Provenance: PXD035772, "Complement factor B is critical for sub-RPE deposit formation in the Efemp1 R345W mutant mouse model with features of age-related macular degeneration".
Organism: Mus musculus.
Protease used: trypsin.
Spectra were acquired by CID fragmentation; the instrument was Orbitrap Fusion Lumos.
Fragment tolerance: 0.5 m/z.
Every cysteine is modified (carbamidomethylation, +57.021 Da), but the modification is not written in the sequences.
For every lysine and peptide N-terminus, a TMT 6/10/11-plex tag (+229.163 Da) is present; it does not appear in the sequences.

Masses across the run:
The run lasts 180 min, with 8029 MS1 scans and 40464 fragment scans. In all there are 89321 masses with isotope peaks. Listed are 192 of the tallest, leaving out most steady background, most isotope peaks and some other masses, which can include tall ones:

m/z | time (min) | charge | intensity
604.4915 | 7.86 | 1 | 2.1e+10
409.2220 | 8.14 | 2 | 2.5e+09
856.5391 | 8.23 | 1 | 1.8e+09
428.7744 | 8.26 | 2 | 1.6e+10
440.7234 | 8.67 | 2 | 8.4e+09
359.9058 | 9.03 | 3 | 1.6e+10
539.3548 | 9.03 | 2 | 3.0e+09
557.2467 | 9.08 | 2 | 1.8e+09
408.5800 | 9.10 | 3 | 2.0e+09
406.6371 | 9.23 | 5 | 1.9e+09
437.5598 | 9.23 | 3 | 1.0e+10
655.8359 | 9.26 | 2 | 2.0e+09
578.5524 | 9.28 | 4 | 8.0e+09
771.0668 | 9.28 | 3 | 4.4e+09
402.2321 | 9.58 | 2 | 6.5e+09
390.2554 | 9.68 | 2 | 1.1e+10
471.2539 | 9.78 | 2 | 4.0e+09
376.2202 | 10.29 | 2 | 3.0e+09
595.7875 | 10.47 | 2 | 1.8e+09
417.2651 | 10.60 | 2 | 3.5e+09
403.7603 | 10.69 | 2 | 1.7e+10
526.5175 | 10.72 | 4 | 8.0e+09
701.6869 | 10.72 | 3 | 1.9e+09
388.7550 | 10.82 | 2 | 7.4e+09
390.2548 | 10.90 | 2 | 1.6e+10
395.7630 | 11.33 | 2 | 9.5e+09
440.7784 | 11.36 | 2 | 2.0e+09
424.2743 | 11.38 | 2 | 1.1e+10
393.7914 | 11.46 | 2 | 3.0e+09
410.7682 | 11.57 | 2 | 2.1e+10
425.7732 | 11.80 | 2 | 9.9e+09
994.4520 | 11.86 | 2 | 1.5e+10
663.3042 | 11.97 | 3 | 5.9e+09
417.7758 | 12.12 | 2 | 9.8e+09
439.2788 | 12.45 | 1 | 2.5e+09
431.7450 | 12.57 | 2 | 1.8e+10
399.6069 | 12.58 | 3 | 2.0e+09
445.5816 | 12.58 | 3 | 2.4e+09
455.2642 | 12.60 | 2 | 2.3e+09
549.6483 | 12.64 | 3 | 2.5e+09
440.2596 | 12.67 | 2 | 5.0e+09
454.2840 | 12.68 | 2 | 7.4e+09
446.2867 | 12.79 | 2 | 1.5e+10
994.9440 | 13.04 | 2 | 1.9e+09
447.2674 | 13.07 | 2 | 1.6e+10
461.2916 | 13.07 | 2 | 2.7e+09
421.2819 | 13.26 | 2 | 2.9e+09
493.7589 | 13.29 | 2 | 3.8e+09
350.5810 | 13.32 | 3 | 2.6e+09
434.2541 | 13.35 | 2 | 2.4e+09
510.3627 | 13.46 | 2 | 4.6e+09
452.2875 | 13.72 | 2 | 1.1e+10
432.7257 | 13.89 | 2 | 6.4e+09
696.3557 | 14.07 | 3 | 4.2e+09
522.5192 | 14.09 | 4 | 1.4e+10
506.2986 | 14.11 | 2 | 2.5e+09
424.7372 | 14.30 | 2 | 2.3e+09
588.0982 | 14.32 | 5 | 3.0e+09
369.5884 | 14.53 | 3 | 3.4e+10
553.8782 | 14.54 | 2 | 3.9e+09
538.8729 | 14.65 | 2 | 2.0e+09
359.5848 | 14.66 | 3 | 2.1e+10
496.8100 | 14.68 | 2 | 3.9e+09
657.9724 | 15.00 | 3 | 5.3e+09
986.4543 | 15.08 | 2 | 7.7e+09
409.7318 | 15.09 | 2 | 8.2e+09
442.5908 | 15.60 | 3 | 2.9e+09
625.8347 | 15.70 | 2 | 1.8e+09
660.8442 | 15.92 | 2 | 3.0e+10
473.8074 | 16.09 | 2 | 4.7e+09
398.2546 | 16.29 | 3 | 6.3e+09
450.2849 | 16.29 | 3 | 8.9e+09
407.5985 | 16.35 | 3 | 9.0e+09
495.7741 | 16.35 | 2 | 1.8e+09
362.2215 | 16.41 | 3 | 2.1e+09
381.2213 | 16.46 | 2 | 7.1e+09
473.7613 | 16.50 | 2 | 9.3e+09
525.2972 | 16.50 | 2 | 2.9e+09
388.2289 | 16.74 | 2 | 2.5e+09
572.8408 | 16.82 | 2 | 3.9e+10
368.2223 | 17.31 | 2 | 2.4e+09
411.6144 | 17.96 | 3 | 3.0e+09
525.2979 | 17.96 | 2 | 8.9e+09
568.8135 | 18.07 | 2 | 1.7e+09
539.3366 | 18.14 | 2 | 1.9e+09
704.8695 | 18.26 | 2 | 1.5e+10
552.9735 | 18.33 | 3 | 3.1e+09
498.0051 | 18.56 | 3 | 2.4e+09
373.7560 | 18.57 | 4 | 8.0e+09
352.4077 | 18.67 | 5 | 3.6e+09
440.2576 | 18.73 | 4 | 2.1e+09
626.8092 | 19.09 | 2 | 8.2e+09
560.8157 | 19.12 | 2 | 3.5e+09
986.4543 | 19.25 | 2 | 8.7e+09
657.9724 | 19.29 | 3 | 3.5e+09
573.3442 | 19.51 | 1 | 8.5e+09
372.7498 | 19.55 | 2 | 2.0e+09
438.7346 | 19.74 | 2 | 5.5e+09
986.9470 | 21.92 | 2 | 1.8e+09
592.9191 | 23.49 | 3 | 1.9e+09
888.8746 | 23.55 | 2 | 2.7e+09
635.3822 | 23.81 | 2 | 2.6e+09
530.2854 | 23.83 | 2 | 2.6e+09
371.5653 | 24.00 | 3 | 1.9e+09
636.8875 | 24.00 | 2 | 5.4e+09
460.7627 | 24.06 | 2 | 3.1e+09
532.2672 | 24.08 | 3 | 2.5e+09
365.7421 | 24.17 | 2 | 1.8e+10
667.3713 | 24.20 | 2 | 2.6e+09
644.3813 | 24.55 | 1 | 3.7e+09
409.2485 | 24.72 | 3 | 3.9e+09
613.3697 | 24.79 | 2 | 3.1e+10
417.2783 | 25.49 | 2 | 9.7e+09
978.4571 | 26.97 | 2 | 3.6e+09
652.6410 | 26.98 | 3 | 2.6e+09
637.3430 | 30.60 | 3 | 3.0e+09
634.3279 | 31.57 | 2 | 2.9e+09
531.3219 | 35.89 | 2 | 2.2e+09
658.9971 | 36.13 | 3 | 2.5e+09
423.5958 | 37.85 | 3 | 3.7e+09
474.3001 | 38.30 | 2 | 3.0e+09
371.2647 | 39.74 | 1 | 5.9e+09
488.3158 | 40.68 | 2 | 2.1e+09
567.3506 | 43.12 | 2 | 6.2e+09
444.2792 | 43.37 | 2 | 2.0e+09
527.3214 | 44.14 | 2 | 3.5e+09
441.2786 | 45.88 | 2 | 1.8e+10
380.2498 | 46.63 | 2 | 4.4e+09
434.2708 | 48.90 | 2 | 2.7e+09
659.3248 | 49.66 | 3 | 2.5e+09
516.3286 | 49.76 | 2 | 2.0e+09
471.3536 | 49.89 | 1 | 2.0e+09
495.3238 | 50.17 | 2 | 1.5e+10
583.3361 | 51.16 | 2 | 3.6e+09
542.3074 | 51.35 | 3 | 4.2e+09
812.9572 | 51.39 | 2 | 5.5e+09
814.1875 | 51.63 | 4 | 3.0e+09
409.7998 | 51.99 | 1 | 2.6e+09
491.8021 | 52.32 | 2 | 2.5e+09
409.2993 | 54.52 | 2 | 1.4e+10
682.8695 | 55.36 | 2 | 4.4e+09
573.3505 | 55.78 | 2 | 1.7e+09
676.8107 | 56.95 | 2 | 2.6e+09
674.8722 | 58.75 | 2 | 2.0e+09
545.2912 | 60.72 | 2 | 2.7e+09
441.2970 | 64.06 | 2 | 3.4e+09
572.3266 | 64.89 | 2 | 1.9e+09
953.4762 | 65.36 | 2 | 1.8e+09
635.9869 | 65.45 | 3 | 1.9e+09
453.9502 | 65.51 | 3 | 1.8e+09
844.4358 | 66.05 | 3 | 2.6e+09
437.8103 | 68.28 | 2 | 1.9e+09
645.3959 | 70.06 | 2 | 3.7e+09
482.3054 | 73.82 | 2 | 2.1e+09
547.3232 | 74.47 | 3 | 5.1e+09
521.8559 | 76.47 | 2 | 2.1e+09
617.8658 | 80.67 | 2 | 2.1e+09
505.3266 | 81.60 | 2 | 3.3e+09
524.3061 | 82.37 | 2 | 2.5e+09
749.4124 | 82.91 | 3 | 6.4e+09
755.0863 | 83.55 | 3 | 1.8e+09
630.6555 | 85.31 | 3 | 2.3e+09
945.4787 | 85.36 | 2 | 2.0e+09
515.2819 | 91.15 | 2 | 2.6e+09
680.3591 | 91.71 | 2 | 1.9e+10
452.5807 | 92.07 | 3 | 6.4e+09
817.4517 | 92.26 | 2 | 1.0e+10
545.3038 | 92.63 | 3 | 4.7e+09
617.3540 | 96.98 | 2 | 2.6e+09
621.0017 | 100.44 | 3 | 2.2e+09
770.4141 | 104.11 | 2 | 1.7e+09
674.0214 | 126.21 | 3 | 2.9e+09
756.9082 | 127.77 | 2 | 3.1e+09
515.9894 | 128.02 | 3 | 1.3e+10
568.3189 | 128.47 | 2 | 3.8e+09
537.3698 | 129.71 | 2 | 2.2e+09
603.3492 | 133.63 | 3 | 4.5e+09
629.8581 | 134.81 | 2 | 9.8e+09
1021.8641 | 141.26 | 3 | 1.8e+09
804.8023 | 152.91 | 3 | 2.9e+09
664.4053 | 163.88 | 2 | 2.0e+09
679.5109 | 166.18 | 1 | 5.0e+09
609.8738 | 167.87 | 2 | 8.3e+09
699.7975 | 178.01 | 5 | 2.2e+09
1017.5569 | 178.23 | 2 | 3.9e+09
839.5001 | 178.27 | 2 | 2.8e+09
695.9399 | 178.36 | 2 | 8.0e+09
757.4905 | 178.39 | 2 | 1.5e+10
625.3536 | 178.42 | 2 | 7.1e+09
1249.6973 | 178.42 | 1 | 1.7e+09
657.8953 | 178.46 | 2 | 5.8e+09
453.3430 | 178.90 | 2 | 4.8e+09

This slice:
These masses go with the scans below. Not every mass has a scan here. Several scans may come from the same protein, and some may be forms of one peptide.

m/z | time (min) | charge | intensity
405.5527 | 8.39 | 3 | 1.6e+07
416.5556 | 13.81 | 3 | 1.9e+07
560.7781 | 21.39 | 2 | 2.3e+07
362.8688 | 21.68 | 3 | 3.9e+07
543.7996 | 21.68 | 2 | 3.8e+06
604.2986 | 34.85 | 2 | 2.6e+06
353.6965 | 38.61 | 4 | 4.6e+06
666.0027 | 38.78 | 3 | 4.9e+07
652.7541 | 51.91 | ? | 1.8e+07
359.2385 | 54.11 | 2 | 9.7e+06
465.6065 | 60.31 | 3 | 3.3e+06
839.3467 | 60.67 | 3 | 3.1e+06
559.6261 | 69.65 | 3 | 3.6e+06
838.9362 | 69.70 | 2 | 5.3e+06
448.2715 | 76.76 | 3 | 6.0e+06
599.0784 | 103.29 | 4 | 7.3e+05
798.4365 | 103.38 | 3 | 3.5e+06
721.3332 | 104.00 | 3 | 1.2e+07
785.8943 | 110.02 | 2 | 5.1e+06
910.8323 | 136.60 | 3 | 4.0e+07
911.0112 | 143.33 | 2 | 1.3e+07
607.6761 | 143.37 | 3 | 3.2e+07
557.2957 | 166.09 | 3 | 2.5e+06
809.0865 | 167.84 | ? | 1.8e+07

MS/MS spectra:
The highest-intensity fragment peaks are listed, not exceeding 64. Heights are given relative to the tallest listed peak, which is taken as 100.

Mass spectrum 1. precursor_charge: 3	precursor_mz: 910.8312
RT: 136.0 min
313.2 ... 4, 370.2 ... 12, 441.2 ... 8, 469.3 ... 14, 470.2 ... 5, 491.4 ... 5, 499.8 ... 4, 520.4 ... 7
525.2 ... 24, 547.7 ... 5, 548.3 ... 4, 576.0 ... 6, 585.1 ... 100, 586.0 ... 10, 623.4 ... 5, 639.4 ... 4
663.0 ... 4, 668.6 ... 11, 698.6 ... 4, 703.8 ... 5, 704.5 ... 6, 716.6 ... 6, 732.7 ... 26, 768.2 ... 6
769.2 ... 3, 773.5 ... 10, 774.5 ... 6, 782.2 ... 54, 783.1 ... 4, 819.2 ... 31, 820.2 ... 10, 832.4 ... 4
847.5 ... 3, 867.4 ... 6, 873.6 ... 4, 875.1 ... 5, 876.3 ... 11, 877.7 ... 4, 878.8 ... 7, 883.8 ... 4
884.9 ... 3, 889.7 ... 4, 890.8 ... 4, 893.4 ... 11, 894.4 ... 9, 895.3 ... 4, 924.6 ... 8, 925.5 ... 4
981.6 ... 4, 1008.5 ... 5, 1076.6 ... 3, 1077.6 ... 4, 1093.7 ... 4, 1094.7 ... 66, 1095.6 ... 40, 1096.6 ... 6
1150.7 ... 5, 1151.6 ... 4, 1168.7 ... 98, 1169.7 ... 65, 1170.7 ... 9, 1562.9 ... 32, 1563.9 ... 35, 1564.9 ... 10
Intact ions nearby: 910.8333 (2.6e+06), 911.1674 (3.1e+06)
Interpreted peaks:
  716.6 y5
  773.5 y6
  499.8 y8^2
  1168.7 y10
  585.1 y10^2
  663.0 y12^2
  819.2 y16^2
  924.6 b8
  1094.7 b10
  668.6 b13^2
  703.8 b14^2
  732.7 b15^2
  1562.9 b16
  782.2 b16^2
  1150.7 y10-H2O
  1076.6 b10-H2O
  469.3 a3
  774.5 y6 isotope
  925.5 b8 isotope
  1095.6 b10 isotope
  1169.7 y10 isotope
  1563.9 b16 isotope
Match: GPP[+15.9949]GVDGVGIP[+15.9949]GAAGVP[+15.9949]GPQGP[+15.9949]VGAK 0.35

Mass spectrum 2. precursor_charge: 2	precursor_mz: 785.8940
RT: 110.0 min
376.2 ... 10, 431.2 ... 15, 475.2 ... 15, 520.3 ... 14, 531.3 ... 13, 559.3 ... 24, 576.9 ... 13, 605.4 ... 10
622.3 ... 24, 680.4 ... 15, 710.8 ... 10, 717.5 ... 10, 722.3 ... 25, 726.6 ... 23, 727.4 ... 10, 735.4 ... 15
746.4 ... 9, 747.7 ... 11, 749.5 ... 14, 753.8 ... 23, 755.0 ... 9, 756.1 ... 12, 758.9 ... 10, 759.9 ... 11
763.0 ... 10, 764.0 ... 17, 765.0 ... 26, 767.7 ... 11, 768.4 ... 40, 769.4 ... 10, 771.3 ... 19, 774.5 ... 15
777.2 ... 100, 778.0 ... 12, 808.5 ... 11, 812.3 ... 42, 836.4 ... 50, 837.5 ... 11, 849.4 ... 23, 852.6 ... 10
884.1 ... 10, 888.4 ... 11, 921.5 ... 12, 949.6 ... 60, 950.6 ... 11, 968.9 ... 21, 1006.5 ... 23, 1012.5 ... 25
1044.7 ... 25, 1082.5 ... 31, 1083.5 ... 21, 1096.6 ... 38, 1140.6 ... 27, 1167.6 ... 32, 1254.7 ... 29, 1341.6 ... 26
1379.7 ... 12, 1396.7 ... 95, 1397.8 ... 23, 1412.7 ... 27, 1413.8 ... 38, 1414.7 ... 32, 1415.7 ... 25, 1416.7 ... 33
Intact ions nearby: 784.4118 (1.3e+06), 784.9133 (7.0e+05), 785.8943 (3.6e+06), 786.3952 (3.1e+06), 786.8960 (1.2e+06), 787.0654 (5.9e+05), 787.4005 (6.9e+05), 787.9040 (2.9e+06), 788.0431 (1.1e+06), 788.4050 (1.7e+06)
Interpreted peaks:
  475.2 y4
  622.3 y5
  735.4 y6
  849.4 y7
  1012.5 y8
  1140.6 y10
  1254.7 y11
  431.2 b2
  559.3 b4
  722.3 b5
  836.4 b6
  949.6 b7
  1096.6 b8
  1167.6 b9
  1396.7 b11
  1379.7 b11-NH3
  531.3 a4
  808.5 a6
  921.5 a7
  777.2 parent-H2O^2
  837.5 b6 isotope
  950.6 b7 isotope
  1397.8 b11 isotope
Match: SNGAYNIFANDR 0.99

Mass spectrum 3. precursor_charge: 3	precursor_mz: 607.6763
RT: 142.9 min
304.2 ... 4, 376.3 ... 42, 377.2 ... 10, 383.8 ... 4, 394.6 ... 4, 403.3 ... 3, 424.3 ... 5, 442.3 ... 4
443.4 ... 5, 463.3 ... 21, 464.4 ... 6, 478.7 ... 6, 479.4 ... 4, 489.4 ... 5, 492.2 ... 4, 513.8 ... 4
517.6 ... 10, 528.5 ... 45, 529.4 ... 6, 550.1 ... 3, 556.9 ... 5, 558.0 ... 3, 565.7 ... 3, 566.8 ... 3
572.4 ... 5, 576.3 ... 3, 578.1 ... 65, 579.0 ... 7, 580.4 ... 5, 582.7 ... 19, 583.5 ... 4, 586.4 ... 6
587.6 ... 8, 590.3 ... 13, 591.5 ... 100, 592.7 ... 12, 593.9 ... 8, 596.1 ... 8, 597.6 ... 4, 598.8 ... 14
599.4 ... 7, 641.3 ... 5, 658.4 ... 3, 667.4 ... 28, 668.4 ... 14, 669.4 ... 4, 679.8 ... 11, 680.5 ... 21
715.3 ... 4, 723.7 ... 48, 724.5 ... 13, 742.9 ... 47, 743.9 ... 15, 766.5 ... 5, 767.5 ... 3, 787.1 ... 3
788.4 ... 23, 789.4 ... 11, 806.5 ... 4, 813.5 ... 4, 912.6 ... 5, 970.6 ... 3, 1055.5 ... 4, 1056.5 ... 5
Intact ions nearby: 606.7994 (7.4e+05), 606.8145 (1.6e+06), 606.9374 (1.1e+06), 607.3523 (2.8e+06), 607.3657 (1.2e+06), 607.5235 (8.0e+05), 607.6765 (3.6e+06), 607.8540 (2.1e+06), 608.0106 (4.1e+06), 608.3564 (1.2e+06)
Interpreted peaks:
  376.3 y1
  463.3 y2
  667.4 y4
  766.5 y5
  517.6 y8^2
  788.4 b5
  1055.5 b8
  528.5 b8^2
  578.1 b9^2
  679.8 b11^2
  723.7 b12^2
  377.2 y1 isotope
  464.4 y2 isotope
  668.4 y4 isotope
  767.5 y5 isotope
  789.4 b5 isotope
Match: DESQVPAVVGFSK 0.99

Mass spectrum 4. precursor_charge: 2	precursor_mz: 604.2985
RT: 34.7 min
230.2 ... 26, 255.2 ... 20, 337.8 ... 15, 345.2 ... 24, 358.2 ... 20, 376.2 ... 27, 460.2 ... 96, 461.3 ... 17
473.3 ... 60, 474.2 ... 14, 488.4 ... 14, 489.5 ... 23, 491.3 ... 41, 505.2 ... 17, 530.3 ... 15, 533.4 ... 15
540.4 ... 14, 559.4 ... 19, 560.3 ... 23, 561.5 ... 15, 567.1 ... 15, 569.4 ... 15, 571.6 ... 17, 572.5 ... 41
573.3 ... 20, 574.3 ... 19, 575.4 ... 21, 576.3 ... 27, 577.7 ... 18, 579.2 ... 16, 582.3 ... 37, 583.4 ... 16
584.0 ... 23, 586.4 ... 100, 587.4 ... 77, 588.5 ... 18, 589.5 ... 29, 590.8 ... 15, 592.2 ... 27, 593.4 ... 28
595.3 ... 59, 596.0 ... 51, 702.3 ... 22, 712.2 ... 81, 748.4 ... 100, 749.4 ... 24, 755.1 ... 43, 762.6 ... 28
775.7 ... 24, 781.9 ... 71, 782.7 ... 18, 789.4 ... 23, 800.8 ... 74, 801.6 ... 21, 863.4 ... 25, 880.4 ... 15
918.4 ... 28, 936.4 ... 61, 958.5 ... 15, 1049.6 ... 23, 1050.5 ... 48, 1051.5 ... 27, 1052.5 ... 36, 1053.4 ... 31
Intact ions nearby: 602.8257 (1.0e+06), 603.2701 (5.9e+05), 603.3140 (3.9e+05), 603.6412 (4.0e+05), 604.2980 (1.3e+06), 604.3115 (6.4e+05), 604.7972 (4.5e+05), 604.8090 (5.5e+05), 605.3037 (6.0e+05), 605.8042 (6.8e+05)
Interpreted peaks:
  748.4 y6
  863.4 y7
  345.2 b1
  460.2 b2
  702.3 b4
  789.4 b5
  936.4 b6
  255.2 y2-NH3
  918.4 b6-H2O
  595.3 parent-H2O^2
  461.3 b2 isotope
  749.4 y6 isotope
Match: DDNQSFPR 0.98

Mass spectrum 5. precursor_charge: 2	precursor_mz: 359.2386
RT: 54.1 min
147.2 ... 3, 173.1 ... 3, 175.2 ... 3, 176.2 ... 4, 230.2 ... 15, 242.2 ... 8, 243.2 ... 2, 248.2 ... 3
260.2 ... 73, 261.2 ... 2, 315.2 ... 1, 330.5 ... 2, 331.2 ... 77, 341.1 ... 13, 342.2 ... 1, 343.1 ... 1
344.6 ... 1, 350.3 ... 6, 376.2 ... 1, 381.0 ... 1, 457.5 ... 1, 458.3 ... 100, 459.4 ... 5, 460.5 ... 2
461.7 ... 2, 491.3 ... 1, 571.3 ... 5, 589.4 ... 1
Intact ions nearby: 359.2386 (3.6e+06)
Interpreted peaks: none made
Match: unidentified

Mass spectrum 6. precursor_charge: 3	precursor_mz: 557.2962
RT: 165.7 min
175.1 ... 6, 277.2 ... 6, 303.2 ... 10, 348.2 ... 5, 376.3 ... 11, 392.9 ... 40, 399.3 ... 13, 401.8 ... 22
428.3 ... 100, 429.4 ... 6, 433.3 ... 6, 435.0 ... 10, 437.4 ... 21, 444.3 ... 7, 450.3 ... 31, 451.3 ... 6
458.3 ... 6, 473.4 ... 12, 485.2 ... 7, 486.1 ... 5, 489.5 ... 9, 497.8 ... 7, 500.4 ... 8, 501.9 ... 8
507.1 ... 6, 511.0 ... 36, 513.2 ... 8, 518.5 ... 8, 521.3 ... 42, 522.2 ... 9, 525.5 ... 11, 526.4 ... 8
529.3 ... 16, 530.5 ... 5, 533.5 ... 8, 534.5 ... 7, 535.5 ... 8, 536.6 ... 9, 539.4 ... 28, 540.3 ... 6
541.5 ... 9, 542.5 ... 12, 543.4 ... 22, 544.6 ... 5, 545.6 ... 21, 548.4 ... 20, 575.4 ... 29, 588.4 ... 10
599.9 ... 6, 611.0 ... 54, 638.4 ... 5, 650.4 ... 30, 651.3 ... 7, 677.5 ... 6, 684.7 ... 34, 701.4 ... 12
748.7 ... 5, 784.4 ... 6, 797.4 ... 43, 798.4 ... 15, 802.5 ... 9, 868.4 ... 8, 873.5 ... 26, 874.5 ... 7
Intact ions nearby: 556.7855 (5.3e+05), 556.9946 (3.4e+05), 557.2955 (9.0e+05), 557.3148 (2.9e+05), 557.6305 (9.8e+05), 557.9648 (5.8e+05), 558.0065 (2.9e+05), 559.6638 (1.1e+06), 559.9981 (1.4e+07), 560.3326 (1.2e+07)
Interpreted peaks:
  175.1 y1
  303.2 y2
  450.3 y3
  521.3 y4
  650.4 y5
  797.4 y6
  399.3 y6^2
  868.4 y7
  435.0 y7^2
  485.2 y8^2
  588.4 b4
  701.4 b5
  802.5 b6
  401.8 b6^2
  873.5 b7
  437.4 b7^2
  511.0 b8^2
  575.4 b9^2
  611.0 b10^2
  684.7 b11^2
  433.3 y3-NH3
  784.4 b6-H2O
  392.9 b6-H2O^2
  428.3 b7-H2O^2
  501.9 b8-H2O^2
  451.3 y3 isotope
  522.2 y4 isotope
  651.3 y5 isotope
  798.4 y6 isotope
  874.5 b7 isotope
Match: TGAELTAFEAFQR 0.99

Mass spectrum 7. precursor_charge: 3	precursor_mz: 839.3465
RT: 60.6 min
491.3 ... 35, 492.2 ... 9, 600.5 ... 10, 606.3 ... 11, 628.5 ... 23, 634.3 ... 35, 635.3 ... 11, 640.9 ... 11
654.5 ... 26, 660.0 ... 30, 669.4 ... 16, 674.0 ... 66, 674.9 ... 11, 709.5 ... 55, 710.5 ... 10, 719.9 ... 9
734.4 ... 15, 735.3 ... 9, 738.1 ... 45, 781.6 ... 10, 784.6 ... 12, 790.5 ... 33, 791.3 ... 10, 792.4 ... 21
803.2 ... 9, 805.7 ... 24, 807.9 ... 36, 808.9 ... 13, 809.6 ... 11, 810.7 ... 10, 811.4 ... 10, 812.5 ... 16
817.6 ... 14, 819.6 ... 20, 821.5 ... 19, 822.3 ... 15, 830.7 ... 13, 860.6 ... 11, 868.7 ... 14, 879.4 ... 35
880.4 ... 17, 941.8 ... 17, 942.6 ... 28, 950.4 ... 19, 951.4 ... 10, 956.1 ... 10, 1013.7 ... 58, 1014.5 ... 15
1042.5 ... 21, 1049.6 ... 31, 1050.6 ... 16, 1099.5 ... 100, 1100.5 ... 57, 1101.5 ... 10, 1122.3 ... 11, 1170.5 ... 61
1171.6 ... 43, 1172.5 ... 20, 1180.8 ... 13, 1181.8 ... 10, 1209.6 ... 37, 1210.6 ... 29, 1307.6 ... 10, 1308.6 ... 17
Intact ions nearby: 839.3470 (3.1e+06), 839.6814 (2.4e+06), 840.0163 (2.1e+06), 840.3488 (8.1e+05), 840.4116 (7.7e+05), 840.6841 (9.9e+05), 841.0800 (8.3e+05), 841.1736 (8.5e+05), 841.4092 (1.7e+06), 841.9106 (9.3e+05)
Interpreted peaks:
  491.3 y4
  606.3 y5
  792.4 y7
  879.4 y8
  1042.5 y9
  1099.5 y10
  1170.5 y11
  1307.6 y12
  654.5 y12^2
  734.4 y13^2
  634.3 b3
  790.5 b5
  950.4 b6
  1049.6 b7
  1209.6 b8
  674.0 b9^2
  709.5 b10^2
  738.1 b11^2
  819.6 b12^2
  956.1 b15^2
  1013.7 b16^2
  1122.3 b18^2
  492.2 y4 isotope
  635.3 b3 isotope
  791.3 b5 isotope
  880.4 y8 isotope
  951.4 b6 isotope
  1050.6 b7 isotope
  1100.5 y10 isotope
  1210.6 b8 isotope
Match: CEDGVCVCHAGYSGEDCGVR 0.99

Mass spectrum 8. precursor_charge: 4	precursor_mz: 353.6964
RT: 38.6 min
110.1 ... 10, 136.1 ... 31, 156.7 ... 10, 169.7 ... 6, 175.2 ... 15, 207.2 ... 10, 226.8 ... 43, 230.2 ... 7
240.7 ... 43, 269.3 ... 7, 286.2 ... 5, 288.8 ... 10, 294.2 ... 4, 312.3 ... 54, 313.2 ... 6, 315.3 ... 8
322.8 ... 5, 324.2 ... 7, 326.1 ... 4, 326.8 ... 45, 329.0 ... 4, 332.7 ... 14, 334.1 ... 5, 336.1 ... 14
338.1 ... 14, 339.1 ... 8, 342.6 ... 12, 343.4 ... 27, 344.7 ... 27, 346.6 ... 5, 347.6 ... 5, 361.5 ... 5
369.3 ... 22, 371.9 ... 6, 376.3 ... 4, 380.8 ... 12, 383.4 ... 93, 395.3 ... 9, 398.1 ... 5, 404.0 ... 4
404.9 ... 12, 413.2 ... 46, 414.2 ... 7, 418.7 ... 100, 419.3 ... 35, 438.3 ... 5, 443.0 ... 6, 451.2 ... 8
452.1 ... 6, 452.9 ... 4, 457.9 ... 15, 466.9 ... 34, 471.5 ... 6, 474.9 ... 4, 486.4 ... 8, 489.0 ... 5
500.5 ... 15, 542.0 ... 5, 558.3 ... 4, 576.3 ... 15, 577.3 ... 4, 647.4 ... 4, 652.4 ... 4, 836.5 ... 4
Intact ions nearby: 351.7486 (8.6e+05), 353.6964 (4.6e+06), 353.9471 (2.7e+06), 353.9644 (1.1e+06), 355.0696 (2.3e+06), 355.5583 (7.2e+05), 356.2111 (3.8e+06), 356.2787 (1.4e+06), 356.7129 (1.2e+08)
Interpreted peaks:
  175.2 y1
  312.3 y2
  156.7 y2^2
  413.2 y3
  207.2 y3^2
  576.3 y4
  288.8 y4^2
  647.4 y5
  324.2 y5^2
  380.8 y6^2
  438.3 y7^2
  466.9 y8^2
  343.4 b1
  240.7 b2^2
  269.3 b3^2
  652.4 b4
  326.8 b4^2
  383.4 b5^2
  836.5 b6
  418.7 b6^2
  500.5 b7^2
  395.3 y3-H2O
  558.3 y4-H2O
  457.9 y8-H2O^2
  110.1 immonium H
  136.1 immonium Y
  414.2 y3 isotope
  577.3 y4 isotope
Match: LHGDLAYTHR 0.99

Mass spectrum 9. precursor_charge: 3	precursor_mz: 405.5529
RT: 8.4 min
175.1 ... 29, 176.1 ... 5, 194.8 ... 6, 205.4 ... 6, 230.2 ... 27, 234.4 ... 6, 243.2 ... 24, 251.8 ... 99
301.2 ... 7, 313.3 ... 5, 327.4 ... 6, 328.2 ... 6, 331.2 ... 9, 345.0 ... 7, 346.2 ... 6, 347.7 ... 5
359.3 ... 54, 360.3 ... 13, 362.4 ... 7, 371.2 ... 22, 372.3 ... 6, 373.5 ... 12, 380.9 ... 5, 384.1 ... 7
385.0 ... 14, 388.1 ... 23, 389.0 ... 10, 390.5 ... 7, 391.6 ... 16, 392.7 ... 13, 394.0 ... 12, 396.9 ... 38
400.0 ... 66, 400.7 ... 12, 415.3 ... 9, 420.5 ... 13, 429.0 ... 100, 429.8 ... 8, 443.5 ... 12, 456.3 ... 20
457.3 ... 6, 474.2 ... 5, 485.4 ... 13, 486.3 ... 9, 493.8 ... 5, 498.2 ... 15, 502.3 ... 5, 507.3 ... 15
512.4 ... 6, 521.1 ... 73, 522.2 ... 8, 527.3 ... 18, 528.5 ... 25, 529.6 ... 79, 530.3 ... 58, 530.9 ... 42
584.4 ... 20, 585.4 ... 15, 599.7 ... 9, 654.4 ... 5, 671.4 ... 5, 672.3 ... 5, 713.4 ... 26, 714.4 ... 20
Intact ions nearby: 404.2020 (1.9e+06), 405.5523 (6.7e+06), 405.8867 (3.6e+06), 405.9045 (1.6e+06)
Interpreted peaks:
  175.1 y1
  331.2 y2
  502.3 y4
  251.8 y4^2
  429.0 y8^2
  359.3 b1
  456.3 b2
  527.3 b3
  584.4 b4
  713.4 b5
  521.1 b8^2
  313.3 y2-H2O
  671.4 y6-NH3
  371.2 y3-NH3 or y7-H2O^2
  400.0 parent-H2O^3
  360.3 b1 isotope
  457.3 b2 isotope
Match: EPAGENGRR 0.95

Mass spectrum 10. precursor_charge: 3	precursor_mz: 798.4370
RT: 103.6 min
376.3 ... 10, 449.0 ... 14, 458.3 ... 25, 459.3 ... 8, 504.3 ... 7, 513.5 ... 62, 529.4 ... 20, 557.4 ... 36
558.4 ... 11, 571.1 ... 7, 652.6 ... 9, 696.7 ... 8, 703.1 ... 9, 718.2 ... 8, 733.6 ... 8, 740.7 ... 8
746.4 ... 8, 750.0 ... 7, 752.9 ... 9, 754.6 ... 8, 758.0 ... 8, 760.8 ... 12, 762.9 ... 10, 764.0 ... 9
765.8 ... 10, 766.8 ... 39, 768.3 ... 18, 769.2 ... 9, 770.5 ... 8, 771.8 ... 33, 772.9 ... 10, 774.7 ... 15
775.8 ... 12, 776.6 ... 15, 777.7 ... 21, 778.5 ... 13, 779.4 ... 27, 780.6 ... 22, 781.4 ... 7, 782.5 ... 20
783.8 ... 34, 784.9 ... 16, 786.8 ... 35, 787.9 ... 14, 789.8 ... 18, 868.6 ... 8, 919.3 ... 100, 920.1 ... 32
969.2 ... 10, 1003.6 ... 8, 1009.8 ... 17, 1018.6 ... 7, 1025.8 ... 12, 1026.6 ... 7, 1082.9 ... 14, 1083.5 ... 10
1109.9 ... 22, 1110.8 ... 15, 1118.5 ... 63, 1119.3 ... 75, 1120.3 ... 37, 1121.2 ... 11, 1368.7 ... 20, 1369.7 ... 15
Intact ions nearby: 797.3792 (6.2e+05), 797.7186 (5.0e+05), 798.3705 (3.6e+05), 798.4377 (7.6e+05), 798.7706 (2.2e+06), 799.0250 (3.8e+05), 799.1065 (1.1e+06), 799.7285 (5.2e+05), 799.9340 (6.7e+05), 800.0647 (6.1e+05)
Interpreted peaks:
  376.3 y1
  733.6 y2
  449.0 y3^2
  513.5 y4^2
  571.1 y5^2
  652.6 y6^2
  703.1 y7^2
  919.3 y11^2
  458.3 b2
  557.4 b3
  1368.7 b10
  1009.8 b13^2
  740.7 b11-H2O^2
  529.4 a3
  1025.8 y4 or y13^2
  459.3 b2 isotope
  558.4 b3 isotope
  1369.7 b10 isotope
Match: NNVPATYTYDEYKK 0.99

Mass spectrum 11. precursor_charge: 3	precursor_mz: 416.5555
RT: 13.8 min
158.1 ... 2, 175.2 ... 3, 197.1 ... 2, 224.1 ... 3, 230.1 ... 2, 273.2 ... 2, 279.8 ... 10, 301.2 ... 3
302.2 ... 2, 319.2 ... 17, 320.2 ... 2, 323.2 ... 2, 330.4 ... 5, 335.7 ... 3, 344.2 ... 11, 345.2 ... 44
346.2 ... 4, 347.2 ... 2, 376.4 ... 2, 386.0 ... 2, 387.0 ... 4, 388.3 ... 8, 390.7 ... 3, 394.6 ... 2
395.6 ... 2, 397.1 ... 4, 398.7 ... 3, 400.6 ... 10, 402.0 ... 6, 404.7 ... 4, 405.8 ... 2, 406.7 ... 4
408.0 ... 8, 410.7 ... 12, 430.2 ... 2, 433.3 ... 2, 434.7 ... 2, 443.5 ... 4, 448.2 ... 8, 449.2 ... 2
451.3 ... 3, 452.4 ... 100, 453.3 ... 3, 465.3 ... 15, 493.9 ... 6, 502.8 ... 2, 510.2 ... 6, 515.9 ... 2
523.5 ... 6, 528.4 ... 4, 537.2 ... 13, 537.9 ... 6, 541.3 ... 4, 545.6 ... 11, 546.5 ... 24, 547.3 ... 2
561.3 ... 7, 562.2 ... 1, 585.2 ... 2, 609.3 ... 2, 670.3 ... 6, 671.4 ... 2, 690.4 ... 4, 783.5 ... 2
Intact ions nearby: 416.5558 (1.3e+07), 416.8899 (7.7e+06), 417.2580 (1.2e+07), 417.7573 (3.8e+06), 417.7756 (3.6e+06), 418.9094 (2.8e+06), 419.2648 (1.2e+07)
Interpreted peaks:
  175.2 y1
  319.2 y3
  448.2 y4
  561.3 y5
  690.4 y6
  452.4 y8^2
  345.2 b1
  279.8 b3^2
  344.2 b4^2
  400.6 b5^2
  465.3 b6^2
  493.9 b7^2
  537.2 b8^2
  158.1 y1-NH3
  301.2 y3-H2O
  541.3 b3-NH3
  670.3 b4-NH3
  783.5 b5-NH3
  410.7 parent-H2O^3
  449.2 y4 isotope
  562.2 y5 isotope
  671.4 b4-NH3 isotope
Match: DGRELEGSR 0.99

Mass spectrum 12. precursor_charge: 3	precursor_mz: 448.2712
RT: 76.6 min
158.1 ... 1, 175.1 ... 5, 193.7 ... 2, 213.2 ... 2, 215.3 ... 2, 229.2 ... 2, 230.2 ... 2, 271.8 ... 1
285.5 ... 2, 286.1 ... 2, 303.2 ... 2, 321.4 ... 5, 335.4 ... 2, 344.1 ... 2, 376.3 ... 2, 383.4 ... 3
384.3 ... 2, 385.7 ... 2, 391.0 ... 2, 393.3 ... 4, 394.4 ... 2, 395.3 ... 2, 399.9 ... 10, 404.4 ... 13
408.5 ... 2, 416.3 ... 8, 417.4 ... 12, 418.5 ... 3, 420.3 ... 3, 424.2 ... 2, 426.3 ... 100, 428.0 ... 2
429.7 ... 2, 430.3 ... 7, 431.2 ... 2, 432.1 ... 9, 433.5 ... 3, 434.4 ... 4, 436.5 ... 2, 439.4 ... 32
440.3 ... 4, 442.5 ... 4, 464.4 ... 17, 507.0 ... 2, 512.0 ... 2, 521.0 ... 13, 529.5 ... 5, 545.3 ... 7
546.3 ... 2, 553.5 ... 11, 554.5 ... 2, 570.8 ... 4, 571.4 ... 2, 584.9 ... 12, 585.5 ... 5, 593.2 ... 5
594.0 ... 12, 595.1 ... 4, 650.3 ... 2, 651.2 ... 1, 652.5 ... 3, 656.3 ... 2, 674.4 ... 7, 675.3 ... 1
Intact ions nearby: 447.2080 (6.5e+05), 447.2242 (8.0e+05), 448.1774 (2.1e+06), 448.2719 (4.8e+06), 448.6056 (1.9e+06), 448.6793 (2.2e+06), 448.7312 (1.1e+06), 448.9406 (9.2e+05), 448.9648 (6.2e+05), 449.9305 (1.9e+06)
Interpreted peaks:
  175.1 y1
  416.3 y3
  545.3 y4
  674.4 y5
  335.4 b4^2
  399.9 b5^2
  464.4 b6^2
  521.0 b7^2
  584.9 b8^2
  439.4 b2-H2O
  553.5 b3-NH3
  652.5 b4-NH3
  546.3 y4 isotope
  554.5 b3-NH3 isotope
  675.3 y5 isotope
Match: RALVEELQR 0.99

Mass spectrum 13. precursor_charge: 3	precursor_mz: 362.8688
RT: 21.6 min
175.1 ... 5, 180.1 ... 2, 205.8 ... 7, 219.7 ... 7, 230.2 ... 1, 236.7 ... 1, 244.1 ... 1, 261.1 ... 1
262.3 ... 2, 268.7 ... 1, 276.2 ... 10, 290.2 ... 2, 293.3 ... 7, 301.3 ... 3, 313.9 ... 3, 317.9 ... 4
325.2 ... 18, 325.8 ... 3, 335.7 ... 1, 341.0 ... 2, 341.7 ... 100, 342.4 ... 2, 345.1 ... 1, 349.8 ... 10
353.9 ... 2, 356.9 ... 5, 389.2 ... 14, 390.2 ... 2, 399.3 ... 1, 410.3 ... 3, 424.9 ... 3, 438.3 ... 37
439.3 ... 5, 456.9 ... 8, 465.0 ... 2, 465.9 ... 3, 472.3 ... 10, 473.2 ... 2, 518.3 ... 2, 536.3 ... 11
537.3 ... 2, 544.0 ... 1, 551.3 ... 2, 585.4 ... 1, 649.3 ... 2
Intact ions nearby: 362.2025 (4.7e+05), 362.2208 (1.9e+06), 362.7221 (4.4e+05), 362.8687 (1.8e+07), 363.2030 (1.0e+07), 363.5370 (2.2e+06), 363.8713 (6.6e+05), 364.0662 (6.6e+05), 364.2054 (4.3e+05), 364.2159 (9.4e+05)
Interpreted peaks:
  175.1 y1
  389.2 y3
  536.3 y4
  649.3 y5
  325.2 y5^2
  301.3 b1
  438.3 b2
  219.7 b2^2
  551.3 b3
  276.2 b3^2
  349.8 b4^2
  456.9 b6^2
  518.3 y4-H2O
  410.3 a2
  390.2 y3 isotope
  439.3 b2 isotope
  537.3 y4 isotope
Match: AHLM[+15.9949]VDR 0.99

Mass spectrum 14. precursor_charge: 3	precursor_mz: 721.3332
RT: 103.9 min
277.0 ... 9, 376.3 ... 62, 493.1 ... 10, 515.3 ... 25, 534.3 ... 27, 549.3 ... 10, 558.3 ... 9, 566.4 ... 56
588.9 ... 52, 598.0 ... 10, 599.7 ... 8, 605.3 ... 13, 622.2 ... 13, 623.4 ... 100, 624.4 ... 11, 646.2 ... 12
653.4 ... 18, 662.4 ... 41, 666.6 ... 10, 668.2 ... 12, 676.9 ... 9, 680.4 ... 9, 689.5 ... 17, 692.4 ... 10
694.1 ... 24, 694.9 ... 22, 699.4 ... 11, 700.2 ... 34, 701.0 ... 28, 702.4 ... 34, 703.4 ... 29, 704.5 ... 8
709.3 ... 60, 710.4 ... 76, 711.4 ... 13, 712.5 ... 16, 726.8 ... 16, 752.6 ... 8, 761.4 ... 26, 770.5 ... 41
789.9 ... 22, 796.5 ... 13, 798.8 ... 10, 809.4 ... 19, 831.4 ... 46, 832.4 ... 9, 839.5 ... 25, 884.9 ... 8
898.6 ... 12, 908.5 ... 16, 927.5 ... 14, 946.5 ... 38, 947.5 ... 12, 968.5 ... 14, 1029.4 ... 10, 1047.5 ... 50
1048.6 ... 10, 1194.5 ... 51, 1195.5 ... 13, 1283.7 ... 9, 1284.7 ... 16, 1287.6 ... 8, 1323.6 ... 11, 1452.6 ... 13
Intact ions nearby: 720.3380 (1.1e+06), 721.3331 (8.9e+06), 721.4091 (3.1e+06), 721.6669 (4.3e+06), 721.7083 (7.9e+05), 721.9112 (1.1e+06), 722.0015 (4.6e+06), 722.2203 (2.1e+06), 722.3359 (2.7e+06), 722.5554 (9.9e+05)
Interpreted peaks:
  376.3 y1
  566.4 y2
  623.4 y3
  710.4 y4
  839.5 y5
  968.5 y6
  558.3 y7^2
  666.6 y9^2
  702.4 b4
  831.4 b5
  946.5 b6
  1047.5 b7
  1194.5 b8
  598.0 b8^2
  1323.6 b9
  662.4 b9^2
  1452.6 b10
  726.8 b10^2
  770.5 b11^2
  798.8 b12^2
  605.3 y3-H2O
  692.4 y4-H2O
  1029.4 b7-H2O
  515.3 b7-H2O^2
  588.9 b8-H2O^2
  653.4 b9-H2O^2
  761.4 b11-H2O^2
  789.9 b12-H2O^2
  884.9 b13-H2O^2
  549.3 y2-NH3 or y7-H2O^2
  624.4 y3 isotope
  711.4 y4 isotope
  832.4 b5 isotope
  947.5 b6 isotope
  1048.6 b7 isotope
  1195.5 b8 isotope
Match: EDDIEDTM[+15.9949]EESGW[+3.9949]K 0.90

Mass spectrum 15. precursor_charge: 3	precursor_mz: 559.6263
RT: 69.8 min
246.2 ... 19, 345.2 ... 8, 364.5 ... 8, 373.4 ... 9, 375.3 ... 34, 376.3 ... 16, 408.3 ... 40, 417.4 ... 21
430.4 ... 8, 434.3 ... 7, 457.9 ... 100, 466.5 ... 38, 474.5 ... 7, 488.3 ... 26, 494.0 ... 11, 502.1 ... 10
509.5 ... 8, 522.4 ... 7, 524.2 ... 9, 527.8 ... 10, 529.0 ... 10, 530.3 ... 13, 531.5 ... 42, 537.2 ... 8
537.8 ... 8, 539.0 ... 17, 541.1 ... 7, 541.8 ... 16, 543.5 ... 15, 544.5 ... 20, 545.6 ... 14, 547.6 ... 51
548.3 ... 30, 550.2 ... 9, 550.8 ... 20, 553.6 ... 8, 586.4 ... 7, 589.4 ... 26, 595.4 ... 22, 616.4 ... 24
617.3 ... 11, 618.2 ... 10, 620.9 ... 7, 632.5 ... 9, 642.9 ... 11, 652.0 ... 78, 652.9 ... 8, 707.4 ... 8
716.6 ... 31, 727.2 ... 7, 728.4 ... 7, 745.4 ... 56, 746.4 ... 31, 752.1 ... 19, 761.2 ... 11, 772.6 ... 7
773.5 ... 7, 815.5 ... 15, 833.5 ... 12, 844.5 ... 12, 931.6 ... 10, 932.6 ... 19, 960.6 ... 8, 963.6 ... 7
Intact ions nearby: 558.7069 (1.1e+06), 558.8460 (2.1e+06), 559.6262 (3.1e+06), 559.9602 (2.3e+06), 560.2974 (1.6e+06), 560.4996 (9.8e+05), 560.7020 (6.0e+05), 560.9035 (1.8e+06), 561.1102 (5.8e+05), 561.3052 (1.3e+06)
Interpreted peaks:
  246.2 y2
  375.3 y3
  488.3 y4
  616.4 y5
  745.4 y6
  373.4 y6^2
  844.5 y7
  931.6 y8
  466.5 y8^2
  530.3 y9^2
  833.5 b6
  417.4 b6^2
  932.6 b7
  531.5 b8^2
  595.4 b9^2
  652.0 b10^2
  716.6 b11^2
  752.1 b12^2
  815.5 b6-H2O
  408.3 b6-H2O^2
  586.4 b9-H2O^2
  642.9 b10-H2O^2
  707.4 b11-H2O^2
  617.3 y5 isotope
Match: EATSQSVEQLEAR 0.99

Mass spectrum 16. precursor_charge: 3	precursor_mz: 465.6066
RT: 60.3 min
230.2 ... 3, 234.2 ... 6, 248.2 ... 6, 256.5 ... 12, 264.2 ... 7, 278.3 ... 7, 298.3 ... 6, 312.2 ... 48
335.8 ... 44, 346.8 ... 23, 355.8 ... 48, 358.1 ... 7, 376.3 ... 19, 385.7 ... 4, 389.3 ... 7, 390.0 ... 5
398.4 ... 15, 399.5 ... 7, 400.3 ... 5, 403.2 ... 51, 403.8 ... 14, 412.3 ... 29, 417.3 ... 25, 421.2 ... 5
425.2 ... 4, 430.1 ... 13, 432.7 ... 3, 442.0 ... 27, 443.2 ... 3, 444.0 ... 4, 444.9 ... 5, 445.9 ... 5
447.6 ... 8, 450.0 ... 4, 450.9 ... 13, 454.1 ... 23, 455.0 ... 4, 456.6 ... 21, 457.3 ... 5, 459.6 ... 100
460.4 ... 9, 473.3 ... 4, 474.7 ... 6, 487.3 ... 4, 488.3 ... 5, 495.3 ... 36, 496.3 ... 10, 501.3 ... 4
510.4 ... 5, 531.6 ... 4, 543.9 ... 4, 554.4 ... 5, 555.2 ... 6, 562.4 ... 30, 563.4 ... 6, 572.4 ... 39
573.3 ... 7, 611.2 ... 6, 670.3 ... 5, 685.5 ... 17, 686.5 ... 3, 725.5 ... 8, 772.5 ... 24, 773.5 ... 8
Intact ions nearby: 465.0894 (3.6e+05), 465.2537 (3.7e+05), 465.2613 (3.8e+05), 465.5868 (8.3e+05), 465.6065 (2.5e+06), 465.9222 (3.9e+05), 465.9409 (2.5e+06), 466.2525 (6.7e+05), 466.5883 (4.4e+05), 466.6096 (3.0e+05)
Interpreted peaks:
  572.4 y5
  685.5 y6
  772.5 y7
  450.9 y8^2
  495.3 b2
  312.2 b3^2
  355.8 b4^2
  412.3 b5^2
  442.0 y8-H2O^2
  346.8 y9^3 or b4-H2O^2
  459.6 parent-H2O^3
  496.3 b2 isotope
  573.3 y5 isotope
  686.5 y6 isotope
  773.5 y7 isotope
Match: QHQSLLGNIR 0.99

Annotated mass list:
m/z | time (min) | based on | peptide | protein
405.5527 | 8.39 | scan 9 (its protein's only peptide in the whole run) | EPAGENGRR | Por (rests on one peptide)
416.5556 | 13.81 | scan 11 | DGRELEGSR | Nid1
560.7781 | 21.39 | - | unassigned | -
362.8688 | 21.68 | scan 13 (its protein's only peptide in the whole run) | AHLM[+15.9949]VDR | Enpp3 (rests on one peptide)
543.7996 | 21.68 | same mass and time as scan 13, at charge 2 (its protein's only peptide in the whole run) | AHLM[+15.9949]VDR | Enpp3 (rests on one peptide)
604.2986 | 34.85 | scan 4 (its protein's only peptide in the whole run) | DDNQSFPR | Sytl2 (rests on one peptide)
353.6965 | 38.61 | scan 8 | LHGDLAYTHR | Snx15
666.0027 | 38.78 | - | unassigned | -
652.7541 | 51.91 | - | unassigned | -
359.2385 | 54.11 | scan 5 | unassigned | -
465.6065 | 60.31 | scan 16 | QHQSLLGNIR | Atp5f1a
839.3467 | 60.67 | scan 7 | CEDGVCVCHAGYSGEDCGVR | Tnxb
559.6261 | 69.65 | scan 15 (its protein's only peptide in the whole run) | EATSQSVEQLEAR | Homer3 (rests on one peptide)
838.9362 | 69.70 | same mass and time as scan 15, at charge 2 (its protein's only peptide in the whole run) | EATSQSVEQLEAR | Homer3 (rests on one peptide)
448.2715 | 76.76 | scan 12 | RALVEELQR | Dst
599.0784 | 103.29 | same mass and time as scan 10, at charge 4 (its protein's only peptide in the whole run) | NNVPATYTYDEYKK | Col8a2 (rests on one peptide)
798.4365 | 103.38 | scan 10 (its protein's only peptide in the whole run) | NNVPATYTYDEYKK | Col8a2 (rests on one peptide)
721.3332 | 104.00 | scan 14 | EDDIEDTM[+15.9949]EESGW[+3.9949]K | Tm9sf4
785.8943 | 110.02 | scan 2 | SNGAYNIFANDR | Nid1
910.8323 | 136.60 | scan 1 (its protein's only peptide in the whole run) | GPP[+15.9949]GVDGVGIP[+15.9949]GAAGVP[+15.9949]GPQGP[+15.9949]VGAK (only a guess) | Col8a2, if the peptide is right (rests on one peptide)
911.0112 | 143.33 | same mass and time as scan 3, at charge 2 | DESQVPAVVGFSK | Nid1
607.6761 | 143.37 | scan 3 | DESQVPAVVGFSK | Nid1
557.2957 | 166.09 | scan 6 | TGAELTAFEAFQR | Dst
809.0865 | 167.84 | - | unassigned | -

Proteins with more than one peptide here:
- Scans 2, 3 and 11: 3 peptides of Nidogen-1 (Nid1, P10493). These scans cover residues 211-223, 232-243 and 900-908 of its 1245 residues.
- Scans 6 and 12: 2 peptides of Isoform 5 of Dystonin (Dst, Q91ZU6-5). These scans cover residues 1270-1278 and 2335-2347 of its 2639 residues.